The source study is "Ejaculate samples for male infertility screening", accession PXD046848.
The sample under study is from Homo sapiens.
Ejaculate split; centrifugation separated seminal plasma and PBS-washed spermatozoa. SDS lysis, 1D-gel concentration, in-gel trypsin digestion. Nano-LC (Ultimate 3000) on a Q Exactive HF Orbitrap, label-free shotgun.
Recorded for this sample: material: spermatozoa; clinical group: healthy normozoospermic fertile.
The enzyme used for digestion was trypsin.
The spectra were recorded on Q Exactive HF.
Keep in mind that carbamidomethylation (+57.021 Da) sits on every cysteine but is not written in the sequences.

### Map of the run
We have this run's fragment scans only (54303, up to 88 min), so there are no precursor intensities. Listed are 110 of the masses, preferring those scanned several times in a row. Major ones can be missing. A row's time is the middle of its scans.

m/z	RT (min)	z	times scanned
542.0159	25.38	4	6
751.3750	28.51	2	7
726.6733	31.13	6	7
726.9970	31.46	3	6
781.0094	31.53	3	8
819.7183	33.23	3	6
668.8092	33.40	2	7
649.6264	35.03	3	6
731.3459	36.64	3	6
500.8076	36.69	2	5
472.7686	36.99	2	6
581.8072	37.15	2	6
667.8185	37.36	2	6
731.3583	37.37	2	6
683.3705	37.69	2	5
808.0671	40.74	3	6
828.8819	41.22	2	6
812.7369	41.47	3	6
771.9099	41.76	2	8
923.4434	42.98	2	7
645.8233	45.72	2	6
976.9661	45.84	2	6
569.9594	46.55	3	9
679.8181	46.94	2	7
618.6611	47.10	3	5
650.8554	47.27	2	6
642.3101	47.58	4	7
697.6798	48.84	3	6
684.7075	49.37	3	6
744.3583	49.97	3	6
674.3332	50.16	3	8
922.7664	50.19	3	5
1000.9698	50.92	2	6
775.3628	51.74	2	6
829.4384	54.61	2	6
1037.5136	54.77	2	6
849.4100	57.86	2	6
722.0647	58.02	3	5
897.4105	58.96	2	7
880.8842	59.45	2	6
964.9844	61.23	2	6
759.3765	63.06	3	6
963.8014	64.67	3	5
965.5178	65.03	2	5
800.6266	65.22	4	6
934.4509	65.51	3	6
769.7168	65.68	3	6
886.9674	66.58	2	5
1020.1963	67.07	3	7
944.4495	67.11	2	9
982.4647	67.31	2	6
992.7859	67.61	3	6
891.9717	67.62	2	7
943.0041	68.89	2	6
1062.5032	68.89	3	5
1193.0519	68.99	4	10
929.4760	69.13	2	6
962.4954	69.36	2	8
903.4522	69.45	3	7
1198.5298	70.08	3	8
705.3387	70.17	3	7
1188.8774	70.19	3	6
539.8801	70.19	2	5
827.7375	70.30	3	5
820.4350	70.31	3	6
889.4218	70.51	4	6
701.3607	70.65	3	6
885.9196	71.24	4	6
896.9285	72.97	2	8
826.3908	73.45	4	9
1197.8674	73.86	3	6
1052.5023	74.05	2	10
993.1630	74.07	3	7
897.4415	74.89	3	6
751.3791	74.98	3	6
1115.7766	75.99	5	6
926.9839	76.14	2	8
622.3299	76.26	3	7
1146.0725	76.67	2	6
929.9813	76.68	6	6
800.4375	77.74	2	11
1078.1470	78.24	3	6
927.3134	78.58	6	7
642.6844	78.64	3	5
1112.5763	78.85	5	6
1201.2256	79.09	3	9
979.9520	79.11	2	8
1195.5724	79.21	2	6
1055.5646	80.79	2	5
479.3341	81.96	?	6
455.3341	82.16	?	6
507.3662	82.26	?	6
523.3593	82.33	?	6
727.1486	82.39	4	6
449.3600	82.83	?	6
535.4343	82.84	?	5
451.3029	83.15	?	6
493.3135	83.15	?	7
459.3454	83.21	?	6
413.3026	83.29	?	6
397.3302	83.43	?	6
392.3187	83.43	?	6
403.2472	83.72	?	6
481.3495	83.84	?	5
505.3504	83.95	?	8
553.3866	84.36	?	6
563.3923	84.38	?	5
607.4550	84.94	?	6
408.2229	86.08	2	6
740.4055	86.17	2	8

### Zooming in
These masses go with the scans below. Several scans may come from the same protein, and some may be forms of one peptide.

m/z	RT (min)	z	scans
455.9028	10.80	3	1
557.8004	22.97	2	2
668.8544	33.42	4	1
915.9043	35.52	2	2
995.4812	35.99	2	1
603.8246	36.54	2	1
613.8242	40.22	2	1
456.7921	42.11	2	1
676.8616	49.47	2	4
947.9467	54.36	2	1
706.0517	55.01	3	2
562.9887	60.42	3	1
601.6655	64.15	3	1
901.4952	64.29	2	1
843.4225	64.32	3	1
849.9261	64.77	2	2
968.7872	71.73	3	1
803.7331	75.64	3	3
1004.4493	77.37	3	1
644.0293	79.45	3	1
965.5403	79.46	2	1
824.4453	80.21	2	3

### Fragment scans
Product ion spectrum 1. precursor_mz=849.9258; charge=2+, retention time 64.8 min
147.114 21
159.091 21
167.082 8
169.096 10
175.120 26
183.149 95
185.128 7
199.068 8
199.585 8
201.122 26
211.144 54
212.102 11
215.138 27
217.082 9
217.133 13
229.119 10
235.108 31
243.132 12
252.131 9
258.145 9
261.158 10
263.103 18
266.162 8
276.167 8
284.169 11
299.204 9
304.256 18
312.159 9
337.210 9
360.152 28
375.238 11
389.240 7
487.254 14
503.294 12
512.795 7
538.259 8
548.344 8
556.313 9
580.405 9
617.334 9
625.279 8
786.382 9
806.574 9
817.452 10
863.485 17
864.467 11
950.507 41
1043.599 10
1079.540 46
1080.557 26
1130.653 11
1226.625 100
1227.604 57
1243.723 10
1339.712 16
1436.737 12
Leading candidate: DFPIFESNFVQVTR - 99%
Protein: Isoform 2 of Golgi-associated RAB2 interactor protein 5A (GARIN5A, Q6IPT2-2)
Fragment assignments: 1226.625 y10, 1079.540 y9, 950.507 y8, 235.108 a2, 360.152 b3, 175.120 y1, 263.103 b2, 863.485 y7, 1339.712 y11, 487.254 PIFE internal, 503.294 y4, 1436.737 y12, 375.238 y3, 276.167 y2

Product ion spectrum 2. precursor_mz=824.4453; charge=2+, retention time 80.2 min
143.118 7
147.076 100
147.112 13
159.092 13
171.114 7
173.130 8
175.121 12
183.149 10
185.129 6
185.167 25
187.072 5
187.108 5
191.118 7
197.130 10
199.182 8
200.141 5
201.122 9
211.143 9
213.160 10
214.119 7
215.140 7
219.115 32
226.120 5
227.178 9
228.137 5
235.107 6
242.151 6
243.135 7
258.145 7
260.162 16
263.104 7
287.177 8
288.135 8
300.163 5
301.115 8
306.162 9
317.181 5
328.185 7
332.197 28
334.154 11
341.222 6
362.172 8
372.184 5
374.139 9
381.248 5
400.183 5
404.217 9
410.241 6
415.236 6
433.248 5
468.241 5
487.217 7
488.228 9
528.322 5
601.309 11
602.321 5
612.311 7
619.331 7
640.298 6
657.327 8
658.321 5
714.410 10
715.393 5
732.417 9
Leading candidate: FALITWIGENVSGLQ - 98%
Protein: Coactosin-like protein (COTL1, Q14019)
Fragment assignments: 147.076 y1, 219.115 b2, 332.197 b3, 260.162 y2, 159.092 imm W, 714.410 b6-H2O, 404.217 y4, 732.417 b6, 301.115 GEN internal, 191.118 a2, 243.135 y2-NH3, 258.145 SGL internal, 242.151 y2-H2O, 400.183 GENV internal, 317.181 y3, 528.322 b5-H2O

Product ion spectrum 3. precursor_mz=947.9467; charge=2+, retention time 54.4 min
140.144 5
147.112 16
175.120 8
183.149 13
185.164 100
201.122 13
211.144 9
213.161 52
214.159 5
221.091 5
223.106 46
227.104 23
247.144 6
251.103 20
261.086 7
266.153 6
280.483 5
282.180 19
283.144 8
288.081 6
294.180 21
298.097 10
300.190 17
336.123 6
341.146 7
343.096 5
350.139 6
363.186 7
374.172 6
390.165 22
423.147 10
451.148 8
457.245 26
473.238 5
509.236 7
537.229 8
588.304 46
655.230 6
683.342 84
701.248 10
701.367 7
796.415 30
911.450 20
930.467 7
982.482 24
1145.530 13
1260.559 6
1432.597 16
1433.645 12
Leading candidate: VISYGDDYADLPEYFK - 90%
Protein: Protein FAM118B (FAM118B, Q9BPY3)
Fragment assignments: 185.164 a2, 683.342 y5, 213.161 b2, 223.106 SY-CO internal, 796.415 y6, 457.245 y3, 982.482 y8, 227.104 PE internal, 390.165 PEY internal, 294.180 y2, 911.450 y7, 251.103 SY internal, 282.180 b3-H2O, 300.190 b3, 147.112 y1, 183.149 LP-CO internal, 1145.530 y9, 201.122 IS internal, 423.147 SYGD internal, 211.144 LP internal, 537.229 PEYF internal, 451.148 YGDD internal, 1260.559 y10, 288.081 GDD internal, 221.091 YG internal

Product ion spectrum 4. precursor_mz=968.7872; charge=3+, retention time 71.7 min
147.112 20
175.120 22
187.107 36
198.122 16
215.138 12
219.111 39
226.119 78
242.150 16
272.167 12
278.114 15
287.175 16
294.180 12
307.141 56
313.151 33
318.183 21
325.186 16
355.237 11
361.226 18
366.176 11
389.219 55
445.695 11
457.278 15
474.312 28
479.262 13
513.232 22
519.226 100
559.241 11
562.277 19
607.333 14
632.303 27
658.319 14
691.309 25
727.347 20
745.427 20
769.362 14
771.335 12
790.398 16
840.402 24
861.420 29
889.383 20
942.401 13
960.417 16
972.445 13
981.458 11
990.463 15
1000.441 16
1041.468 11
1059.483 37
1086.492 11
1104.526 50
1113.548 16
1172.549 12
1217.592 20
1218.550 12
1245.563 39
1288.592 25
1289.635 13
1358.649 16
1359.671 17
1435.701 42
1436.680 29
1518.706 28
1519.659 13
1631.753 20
Leading candidate: DVPQSAEGGFDAVICLGNSFAHLPDCK - 90%
Protein: Glycine N-methyltransferase (GNMT, Q14749)
Fragment assignments: 519.226 y4, 307.141 y2, 1245.563 y11, 187.107 a2, 313.151 PQS internal, 632.303 y5, 1288.592 y24-NH3^2+, 840.402 y7, 513.232 PQSAE internal, 1631.753 y14, 147.112 y1, 1358.649 y12, 325.186 VPQ internal, 769.362 y6

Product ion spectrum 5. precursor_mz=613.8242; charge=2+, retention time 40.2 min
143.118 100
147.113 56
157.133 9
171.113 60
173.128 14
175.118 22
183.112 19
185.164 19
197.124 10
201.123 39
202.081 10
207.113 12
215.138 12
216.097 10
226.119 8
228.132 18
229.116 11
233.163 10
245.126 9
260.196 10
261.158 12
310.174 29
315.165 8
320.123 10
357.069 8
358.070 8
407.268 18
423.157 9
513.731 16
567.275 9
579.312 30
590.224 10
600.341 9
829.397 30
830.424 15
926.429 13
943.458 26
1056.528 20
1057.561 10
Leading candidate: AVLNSYGDFIK - 99%
Protein: EF-hand domain-containing family member C2 (EFHC2, Q5JST6)
Fragment assignments: 143.118 a2, 171.113 b2, 147.113 y1, 829.397 y7, 579.312 y5, 943.458 y8, 1056.528 y9, 407.268 y3, 228.132 LN internal, 926.429 y8-NH3, 261.158 FI internal, 260.196 y2, 202.081 NS internal, 320.123 GDF internal, 233.163 FI-CO internal, 315.165 LNS internal

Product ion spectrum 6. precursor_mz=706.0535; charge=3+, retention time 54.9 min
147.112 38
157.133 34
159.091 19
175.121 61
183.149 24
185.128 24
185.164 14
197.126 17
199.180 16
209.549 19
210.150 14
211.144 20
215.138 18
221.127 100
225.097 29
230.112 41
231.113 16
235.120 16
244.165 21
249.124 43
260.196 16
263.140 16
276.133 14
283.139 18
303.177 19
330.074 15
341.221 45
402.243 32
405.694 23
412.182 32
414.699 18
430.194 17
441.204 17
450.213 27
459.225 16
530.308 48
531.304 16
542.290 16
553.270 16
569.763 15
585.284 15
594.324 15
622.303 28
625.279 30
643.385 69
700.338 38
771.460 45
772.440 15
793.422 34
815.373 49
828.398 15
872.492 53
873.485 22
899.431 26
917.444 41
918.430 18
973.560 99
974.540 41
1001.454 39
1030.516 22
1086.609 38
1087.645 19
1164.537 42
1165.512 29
Leading candidate: EGKDPAFTALLTTQLQVQR - 99%
Protein: Cysteine-rich secretory protein 2 (CRISP2, P16562)
Fragment assignments: 973.560 y8, 643.385 y5, 175.121 y1, 872.492 y7, 530.308 y4, 771.460 y6, 341.221 LQV internal, 917.444 b9, 1086.609 y9, 412.182 b4-H2O, 402.243 y3, 450.213 b9-H2O^2+, 899.431 b9-H2O, 1030.516 b10, 303.177 y2, 414.699 b8-H2O^2+, 430.194 b4, 459.225 b9^2+, 828.398 b8-H2O

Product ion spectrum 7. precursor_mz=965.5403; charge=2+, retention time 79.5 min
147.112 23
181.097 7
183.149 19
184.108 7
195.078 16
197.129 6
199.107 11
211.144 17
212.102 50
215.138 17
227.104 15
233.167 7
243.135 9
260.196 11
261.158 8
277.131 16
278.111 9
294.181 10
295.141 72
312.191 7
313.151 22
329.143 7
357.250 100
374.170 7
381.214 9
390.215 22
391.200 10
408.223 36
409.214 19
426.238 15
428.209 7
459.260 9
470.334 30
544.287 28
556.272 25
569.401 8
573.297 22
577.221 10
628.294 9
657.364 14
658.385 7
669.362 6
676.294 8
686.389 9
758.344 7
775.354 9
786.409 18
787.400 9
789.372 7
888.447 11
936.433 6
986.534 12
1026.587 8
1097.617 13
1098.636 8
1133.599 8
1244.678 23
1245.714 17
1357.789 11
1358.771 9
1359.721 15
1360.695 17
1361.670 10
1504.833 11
Leading candidate: NPTLFIFAENDVVIPLK - 99%
Protein: Carboxymethylenebutenolidase homolog (CMBL, Q96DG6)
Fragment assignments: 357.250 y3, 295.141 b3-H2O, 212.102 b2, 408.223 b4-H2O, 470.334 y4, 556.272 b5-NH3, 1244.678 y11, 147.112 y1, 313.151 b3, 573.297 b5, 409.214 b4-NH3, 183.149 IP-CO internal, 215.138 TL internal, 211.144 IP internal, 195.078 b2-NH3, 426.238 b4, 1097.617 y10, 1357.789 y12, 199.107 PT internal, 260.196 y2, 1504.833 y13, 294.181 PTL-H2O internal, 1361.670 b12, 459.260 PTLF internal, 686.389 b6, 1026.587 y9, 569.401 y5, 261.158 LF internal, 181.097 PT-H2O internal, 184.108 a2, 329.143 NDV internal, 233.167 LF-CO internal, 312.191 PTL internal, 669.362 b6-NH3, 197.129 TL-H2O internal

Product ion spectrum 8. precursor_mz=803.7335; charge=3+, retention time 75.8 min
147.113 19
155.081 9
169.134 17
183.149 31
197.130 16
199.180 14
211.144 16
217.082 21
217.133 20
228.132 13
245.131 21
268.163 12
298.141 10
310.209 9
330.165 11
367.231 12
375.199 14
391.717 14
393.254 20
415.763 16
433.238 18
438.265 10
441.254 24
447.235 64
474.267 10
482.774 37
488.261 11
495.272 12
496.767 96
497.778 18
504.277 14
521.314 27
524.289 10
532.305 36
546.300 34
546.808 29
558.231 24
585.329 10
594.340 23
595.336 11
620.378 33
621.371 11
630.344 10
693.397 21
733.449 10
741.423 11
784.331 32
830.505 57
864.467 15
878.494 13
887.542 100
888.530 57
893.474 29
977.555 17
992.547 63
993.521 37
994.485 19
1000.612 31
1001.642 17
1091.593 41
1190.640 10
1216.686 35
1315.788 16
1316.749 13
Leading candidate: unknown
Part of the spectrum fits: VPFIHVGNQVVSELGPIVQFVK (3+), giving 147.113 y1, 197.130 b2, 594.340 b5, 620.378 y5, 864.467 b8, 1000.612 y9, 1091.593 b10, 1216.686 y11

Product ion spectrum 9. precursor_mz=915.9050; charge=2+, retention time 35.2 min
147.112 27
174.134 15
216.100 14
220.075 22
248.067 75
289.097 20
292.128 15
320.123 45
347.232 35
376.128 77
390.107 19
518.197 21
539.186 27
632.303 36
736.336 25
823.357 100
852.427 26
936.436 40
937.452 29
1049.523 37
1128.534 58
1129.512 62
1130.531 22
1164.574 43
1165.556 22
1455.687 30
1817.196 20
Leading candidate: SCQYQDLLSNCDSLK - 99%
Protein: Cysteine-rich secretory protein 2 (CRISP2, P16562)
Fragment assignments: 823.357 y7, 376.128 b3, 248.067 b2, 1164.574 y10, 936.436 y8, 1049.523 y9, 347.232 y3, 1455.687 y12, 147.112 y1, 539.186 b4, 736.336 y6, 220.075 a2, 289.097 CQ internal, 390.107 NCD internal, 292.128 QY internal

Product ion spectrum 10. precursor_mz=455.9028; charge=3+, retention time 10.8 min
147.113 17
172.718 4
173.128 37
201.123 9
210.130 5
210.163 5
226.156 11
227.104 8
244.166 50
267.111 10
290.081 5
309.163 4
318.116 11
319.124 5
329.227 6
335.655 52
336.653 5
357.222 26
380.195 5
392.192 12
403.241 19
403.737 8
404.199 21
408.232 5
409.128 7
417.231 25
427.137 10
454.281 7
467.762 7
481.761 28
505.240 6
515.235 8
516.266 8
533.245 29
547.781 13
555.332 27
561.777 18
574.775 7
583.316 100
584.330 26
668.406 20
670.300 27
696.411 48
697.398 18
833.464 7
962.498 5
Leading candidate: QM(+15.99)KEM(+15.99)ELLRR - 60%
Protein: TOG array regulator of axonemal microtubules protein 2 (TOGARAM2, Q6ZUX3), if the peptide is right
Fragment assignments: 533.245 b4, 481.761 y7^2+, 417.231 y6^2+, 404.199 b3, 515.235 b4-H2O, 833.464 y6, 408.232 y6-H2O^2+, 962.498 y7

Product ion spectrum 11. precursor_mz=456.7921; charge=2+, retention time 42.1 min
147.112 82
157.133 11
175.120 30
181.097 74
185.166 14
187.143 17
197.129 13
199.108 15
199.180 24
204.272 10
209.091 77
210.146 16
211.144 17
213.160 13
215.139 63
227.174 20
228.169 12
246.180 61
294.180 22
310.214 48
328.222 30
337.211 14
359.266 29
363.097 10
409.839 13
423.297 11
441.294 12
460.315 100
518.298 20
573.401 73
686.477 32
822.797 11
Leading candidate: EPLLTLVK - 98%
Protein: 26S proteasome non-ATPase regulatory subunit 2 (PSMD2, Q13200)
Fragment assignments: 460.315 y4, 147.112 y1, 209.091 b2-H2O, 573.401 y5, 215.139 LT internal, 246.180 y2, 310.214 LLT-H2O internal, 686.477 y6, 328.222 LLT internal, 359.266 y3, 199.180 LL-CO internal, 227.174 LL internal, 211.144 PL internal, 187.143 LT-CO internal, 199.108 a2, 185.166 LV-CO internal, 197.129 LT-H2O internal, 213.160 LV internal, 228.169 y2-H2O

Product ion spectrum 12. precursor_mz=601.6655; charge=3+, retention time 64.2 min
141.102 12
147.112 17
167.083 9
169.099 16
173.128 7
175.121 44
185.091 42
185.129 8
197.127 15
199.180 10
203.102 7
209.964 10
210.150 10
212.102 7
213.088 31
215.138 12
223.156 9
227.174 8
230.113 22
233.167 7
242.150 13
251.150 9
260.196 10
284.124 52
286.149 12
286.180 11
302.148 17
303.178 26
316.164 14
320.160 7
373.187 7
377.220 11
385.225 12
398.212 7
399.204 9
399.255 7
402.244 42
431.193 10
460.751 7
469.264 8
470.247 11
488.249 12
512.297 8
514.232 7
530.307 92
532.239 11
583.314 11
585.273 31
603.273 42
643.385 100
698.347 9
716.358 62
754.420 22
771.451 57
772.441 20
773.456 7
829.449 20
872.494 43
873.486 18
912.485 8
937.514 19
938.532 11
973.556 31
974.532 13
Leading candidate: DPAFTALLTTQLQVQR picked at isotope +1 - 99%
Protein: Cysteine-rich secretory protein 2 (CRISP2, P16562)
Fragment assignments: 643.385 y5, 530.307 y4, 716.358 b7, 771.451 y6, 284.124 b3, 175.121 y1, 872.494 y7, 402.244 y3, 603.273 b6, 185.091 a2, 213.088 b2, 585.273 b6-H2O, 973.556 y8, 303.178 y2, 230.113 TQ internal, 754.420 y6-NH3, 829.449 b8, 302.148 AFT-H2O internal, 169.099 PA internal, 197.127 LT-H2O internal, 316.164 PAF internal, 242.150 QL internal, 286.149 y2-NH3, 141.102 PA-CO internal, 488.249 PAFTA internal, 215.138 LT internal, 385.225 y3-NH3, 532.239 b5, 199.180 LL-CO internal, 431.193 b4, 698.347 b7-H2O, 185.129 AL internal, 912.485 b9-H2O, 512.297 y4-H2O, 227.174 LL internal, 514.232 b5-H2O, 203.102 TT internal, 320.160 AFT internal, 212.102 TQ-H2O internal

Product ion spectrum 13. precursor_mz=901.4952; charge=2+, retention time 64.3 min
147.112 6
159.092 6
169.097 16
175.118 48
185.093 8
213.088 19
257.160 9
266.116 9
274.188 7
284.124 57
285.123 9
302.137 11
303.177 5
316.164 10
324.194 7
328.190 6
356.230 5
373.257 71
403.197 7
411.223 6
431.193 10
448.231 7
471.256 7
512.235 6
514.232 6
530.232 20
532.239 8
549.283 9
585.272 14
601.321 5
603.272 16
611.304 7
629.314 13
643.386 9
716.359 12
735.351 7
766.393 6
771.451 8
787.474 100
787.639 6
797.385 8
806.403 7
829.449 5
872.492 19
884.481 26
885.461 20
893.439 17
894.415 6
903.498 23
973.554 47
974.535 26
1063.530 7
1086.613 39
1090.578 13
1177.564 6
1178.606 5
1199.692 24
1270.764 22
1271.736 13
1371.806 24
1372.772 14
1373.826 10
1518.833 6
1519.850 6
Compared with scan 6, this peptide measures about 314.16 Da lighter. Shared peaks include that scan's y1, y2, y5, y6, y7, y8 and y9. Shifted by that mass: that scan's b9 to 603.272 (b6 here), b10 to 716.359 (b7 here).
Leading candidate: DPAFTALLTTQLQVQR - 99%
Protein: Cysteine-rich secretory protein 2 (CRISP2, P16562)
Fragment assignments: 284.124 b3, 175.118 y1, 973.554 y8, 1086.613 y9, 1371.806 y12, 1199.692 y10, 1270.764 y11, 872.492 y7, 213.088 b2, 603.272 b6, 169.097 PA internal, 585.272 b6-H2O, 716.359 b7, 431.193 b4, 316.164 PAF internal, 643.386 y5, 266.116 b3-H2O, 532.239 b5, 185.093 a2, 771.451 y6, 403.197 a4, 471.256 TQLQ internal, 514.232 b5-H2O, 303.177 y2, 829.449 b8

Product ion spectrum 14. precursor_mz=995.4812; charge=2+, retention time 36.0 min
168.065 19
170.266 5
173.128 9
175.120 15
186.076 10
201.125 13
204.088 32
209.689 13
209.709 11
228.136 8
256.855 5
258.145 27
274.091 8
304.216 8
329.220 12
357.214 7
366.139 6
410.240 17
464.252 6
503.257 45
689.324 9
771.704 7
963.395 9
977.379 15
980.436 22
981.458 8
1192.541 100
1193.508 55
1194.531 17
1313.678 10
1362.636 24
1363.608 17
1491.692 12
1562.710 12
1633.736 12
Leading candidate: SLGVAAEGLPDQYADGEAAR - 99%
Protein: Glycine N-methyltransferase (GNMT, Q14749)
Fragment assignments: 1192.541 y11, 503.257 y5, 258.145 b3, 1362.636 y13, 980.436 y9, 410.240 b5-H2O, 175.120 y1, 201.125 b2, 329.220 a4, 1633.736 y16, 1562.710 y15, 1491.692 y14, 173.128 a2, 689.324 y7, 228.136 GVA internal, 357.214 b4

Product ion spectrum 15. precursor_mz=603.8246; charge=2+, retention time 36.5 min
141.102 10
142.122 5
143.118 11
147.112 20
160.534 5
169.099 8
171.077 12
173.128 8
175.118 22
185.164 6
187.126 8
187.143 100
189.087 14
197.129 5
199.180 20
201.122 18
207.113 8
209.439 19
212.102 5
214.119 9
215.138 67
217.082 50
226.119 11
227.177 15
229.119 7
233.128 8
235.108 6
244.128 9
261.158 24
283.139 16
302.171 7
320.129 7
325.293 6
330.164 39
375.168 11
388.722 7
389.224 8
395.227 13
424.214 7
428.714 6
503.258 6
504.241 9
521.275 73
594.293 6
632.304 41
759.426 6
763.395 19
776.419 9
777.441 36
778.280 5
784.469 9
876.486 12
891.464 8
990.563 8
Leading candidate: unknown

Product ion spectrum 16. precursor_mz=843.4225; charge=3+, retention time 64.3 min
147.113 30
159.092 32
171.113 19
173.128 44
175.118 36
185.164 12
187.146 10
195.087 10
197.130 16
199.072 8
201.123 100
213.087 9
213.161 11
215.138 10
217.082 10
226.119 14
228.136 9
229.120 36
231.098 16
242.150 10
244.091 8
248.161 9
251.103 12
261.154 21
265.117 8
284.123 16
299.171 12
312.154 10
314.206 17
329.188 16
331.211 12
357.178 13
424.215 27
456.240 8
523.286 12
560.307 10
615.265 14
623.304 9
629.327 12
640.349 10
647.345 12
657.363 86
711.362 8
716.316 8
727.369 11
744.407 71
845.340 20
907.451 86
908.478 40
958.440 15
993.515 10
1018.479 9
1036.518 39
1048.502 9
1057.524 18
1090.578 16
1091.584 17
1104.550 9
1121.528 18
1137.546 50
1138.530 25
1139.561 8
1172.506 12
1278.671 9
Leading candidate: TVLANFLTESSDITEYSPTQGVR - 90%
Protein: Intraflagellar transport protein 22 homolog (IFT22, Q9H7X7)
Fragment assignments: 201.123 b2, 657.363 y6, 907.451 y8, 744.407 y7, 1137.546 y10, 173.128 a2, 1036.518 y9, 175.118 y1, 314.206 b3, 231.098 TE internal, 197.130 LT-H2O internal, 329.188 y6^2+, 331.211 y3, 185.164 VL-CO internal, 629.327 b6-NH3, 299.171 LAN internal, 251.103 YS internal, 213.161 VL internal, 727.369 y7-NH3, 217.082 ES internal, 640.349 y6-NH3, 560.307 y5, 215.138 LT internal, 213.087 TE-H2O internal, 1018.479 y9-H2O, 199.072 ES-H2O internal

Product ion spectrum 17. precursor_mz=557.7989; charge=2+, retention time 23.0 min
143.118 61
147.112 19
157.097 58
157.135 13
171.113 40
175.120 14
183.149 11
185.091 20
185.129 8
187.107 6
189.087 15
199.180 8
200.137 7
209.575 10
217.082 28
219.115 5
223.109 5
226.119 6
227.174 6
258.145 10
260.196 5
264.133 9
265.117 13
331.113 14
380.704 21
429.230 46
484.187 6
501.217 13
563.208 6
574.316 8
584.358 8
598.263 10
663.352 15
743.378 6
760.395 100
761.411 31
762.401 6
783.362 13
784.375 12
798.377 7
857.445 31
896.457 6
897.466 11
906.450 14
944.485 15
Leading candidate: AVSPPASNMLK - 99%
Protein: Cysteine-rich secretory protein 2 (CRISP2, P16562)
Fragment assignments: 760.395 y7, 143.118 a2, 157.097 SP-CO internal, 429.230 y8^2+, 171.113 b2, 857.445 y8, 380.704 y7^2+, 185.091 SP internal, 147.112 y1, 944.485 y9, 663.352 y6, 598.263 PPASNM internal, 258.145 b3, 187.107 VS internal, 743.378 y7-NH3, 260.196 y2

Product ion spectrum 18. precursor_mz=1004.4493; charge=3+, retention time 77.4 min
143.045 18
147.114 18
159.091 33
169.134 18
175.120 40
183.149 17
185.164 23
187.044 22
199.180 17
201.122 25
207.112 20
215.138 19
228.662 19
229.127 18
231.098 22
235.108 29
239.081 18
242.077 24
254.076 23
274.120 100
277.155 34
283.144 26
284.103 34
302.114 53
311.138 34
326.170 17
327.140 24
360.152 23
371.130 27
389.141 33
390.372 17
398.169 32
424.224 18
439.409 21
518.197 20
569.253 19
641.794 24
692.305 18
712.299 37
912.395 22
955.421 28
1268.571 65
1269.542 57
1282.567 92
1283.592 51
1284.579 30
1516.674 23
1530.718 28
Leading candidate: DWSFYLLYYTEFTPTEKDE(+14.02)YACR - 30%; DWSFYLLYYTEFTPTEKD(+14.02)EYACR - 5%
The doubt is over which residue is modified.
Protein: Beta-2-microglobulin (B2M, P61769), if the peptide is right
Fragment assignments for the leading candidate: 274.120 a2, 1282.567 y10, 302.114 b2, 175.120 y1, 712.299 y5, 277.155 YL internal, 284.103 b2-H2O, 311.138 FY internal, 159.091 imm W, 389.141 b3, 398.169 SFY internal, 235.108 SF internal, 1530.718 y12, 955.421 y7, 371.130 b3-H2O, 283.144 FY-CO internal, 641.794 y10^2+, 231.098 TE internal, 207.112 SF-CO internal, 518.197 b4-H2O, 569.253 y4, 692.305 y11^2+, 424.224 FYL internal

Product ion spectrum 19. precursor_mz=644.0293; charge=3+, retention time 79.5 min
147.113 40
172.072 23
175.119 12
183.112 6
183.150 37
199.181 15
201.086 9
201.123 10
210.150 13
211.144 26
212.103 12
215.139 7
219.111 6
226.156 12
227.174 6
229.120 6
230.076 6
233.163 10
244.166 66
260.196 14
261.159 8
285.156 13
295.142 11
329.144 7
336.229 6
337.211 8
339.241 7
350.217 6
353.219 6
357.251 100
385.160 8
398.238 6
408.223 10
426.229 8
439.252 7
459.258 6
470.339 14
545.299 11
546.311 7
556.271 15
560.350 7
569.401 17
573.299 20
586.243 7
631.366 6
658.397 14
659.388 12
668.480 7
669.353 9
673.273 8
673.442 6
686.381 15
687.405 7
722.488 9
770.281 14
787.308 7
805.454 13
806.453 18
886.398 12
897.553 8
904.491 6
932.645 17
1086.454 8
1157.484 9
The same neutral mass as scan 7, at another charge and at about the same time. Recurring here: that scan's b4, b5, b6, y1, y2, y3, y4 and y5.
Leading candidate: NPTLFIFAENDVVIPLK - 99%
Protein: Carboxymethylenebutenolidase homolog (CMBL, Q96DG6)
Fragment assignments: 357.251 y3, 147.113 y1, 573.299 b5, 569.401 y5, 556.271 b5-NH3, 686.381 b6, 260.196 y2, 470.339 y4, 285.156 a3, 212.103 b2, 295.142 b3-H2O, 408.223 b4-H2O, 669.353 b6-NH3, 897.553 y8, 426.229 b4, 668.480 y6, 329.144 NDV internal, 339.241 y3-H2O, 459.258 PTLF internal, 904.491 b8, 398.238 a4

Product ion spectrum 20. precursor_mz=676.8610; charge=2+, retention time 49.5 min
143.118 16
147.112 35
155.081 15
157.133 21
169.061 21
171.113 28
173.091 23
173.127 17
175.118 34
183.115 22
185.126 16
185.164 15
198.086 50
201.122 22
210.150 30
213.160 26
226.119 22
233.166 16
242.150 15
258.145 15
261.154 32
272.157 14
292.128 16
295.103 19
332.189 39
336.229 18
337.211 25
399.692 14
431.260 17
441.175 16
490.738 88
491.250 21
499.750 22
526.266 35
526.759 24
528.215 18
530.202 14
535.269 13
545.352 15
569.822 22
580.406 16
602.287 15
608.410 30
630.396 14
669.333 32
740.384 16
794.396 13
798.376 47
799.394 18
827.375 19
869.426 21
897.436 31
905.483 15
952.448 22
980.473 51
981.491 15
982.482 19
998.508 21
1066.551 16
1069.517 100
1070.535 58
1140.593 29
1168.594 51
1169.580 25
Leading candidate: none found

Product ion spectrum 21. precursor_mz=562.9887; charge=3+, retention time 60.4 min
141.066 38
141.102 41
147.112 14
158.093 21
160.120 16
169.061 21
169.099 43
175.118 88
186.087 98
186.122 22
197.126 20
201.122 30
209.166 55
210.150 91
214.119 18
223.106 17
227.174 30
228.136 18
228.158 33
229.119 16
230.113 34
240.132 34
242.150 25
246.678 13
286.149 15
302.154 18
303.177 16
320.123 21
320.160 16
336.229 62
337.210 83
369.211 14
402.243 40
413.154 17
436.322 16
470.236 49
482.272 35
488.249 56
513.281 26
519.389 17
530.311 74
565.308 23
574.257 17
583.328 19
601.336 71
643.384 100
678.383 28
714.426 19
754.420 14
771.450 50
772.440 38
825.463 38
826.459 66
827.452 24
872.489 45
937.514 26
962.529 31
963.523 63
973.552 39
Compared with scan 13, this peptide measures about 115.03 Da lighter. Shared peaks include that scan's y1, y2, y5, y6, y7 and y8. Moved by the same mass: that scan's b6 to 488.249 (b5 here), b7 to 601.336 (b6 here), b8 to 714.426 (b7 here).
Leading candidate: PAFTALLTTQLQVQR - 99%
Protein: Cysteine-rich secretory protein 2 (CRISP2, P16562)
Fragment assignments: 643.384 y5, 175.118 y1, 530.311 y4, 601.336 b6, 488.249 b5, 771.450 y6, 470.236 b5-H2O, 872.489 y7, 169.099 b2, 141.102 a2, 402.243 y3, 973.552 y8, 513.281 y4-NH3, 158.093 y1-NH3, 714.426 b7, 583.328 b6-H2O, 320.160 AFT internal, 303.177 y2, 286.149 y2-NH3, 754.420 y6-NH3

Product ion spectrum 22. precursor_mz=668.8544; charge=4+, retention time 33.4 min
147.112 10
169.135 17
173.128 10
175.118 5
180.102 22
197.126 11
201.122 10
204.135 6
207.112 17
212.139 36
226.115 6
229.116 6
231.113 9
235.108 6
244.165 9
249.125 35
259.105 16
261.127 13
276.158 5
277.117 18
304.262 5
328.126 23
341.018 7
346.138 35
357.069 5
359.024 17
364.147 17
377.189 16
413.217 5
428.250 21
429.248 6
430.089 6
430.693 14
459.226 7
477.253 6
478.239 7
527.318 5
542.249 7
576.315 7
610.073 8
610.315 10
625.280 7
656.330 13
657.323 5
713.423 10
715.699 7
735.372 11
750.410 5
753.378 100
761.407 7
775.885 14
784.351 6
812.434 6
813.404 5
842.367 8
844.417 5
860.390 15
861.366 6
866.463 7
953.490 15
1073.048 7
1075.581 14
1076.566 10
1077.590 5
Leading candidate: LM(+15.99)TTLRNTTPNFVRCIIPNHEK picked at isotope +1 - 45%
Protein: Myosin-11 (MYH11, P35749), if the peptide is right
Fragment assignments: 753.378 b13^2+, 207.112 y3^2+, 261.127 b2, 147.112 y1, 576.315 b5, 1073.048 b18^2+, 812.434 y13^2+, 276.158 y2, 413.217 y3

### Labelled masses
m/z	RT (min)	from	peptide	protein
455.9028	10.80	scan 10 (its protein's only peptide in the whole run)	QM(+15.99)KEM(+15.99)ELLRR (uncertain)	TOGARAM2, if the peptide is right (rests on one peptide)
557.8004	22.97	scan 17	AVSPPASNMLK	CRISP2
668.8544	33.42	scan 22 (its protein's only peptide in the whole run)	LM(+15.99)TTLRNTTPNFVRCIIPNHEK picked at isotope +1 (only a guess)	MYH11, if the peptide is right (rests on one peptide)
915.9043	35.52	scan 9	SCQYQDLLSNCDSLK	CRISP2
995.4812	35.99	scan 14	SLGVAAEGLPDQYADGEAAR	GNMT
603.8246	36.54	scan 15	not assigned	-
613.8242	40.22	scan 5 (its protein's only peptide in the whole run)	AVLNSYGDFIK	EFHC2 (rests on one peptide)
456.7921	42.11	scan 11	EPLLTLVK	PSMD2
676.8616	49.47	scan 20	not assigned	-
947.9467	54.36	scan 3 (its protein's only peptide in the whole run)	VISYGDDYADLPEYFK	FAM118B (rests on one peptide)
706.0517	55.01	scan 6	EGKDPAFTALLTTQLQVQR	CRISP2
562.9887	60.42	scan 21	PAFTALLTTQLQVQR	CRISP2
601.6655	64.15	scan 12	DPAFTALLTTQLQVQR picked at isotope +1	CRISP2
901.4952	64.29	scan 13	DPAFTALLTTQLQVQR	CRISP2
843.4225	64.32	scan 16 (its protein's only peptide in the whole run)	TVLANFLTESSDITEYSPTQGVR	IFT22 (rests on one peptide)
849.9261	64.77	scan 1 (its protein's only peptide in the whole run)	DFPIFESNFVQVTR	GARIN5A (rests on one peptide)
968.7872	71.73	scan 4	DVPQSAEGGFDAVICLGNSFAHLPDCK	GNMT
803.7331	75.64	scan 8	not assigned	-
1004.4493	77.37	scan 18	DWSFYLLYYTEFTPTEKDE(+14.02)YACR (only a guess)	B2M, if the peptide is right
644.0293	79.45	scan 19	NPTLFIFAENDVVIPLK	CMBL
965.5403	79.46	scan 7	NPTLFIFAENDVVIPLK	CMBL
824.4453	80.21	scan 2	FALITWIGENVSGLQ	COTL1

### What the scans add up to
- Scans 4 and 14: 2 peptides of Glycine N-methyltransferase (GNMT, Q14749). These scans cover residues 10-29 and 124-150 of its 295 residues.
- Scans 6, 9, 12, 13, 17 and 21: 5 peptides of Cysteine-rich secretory protein 2 (CRISP2, P16562). These scans cover residues 20-38, 50-60 and 204-218 of its 243 residues.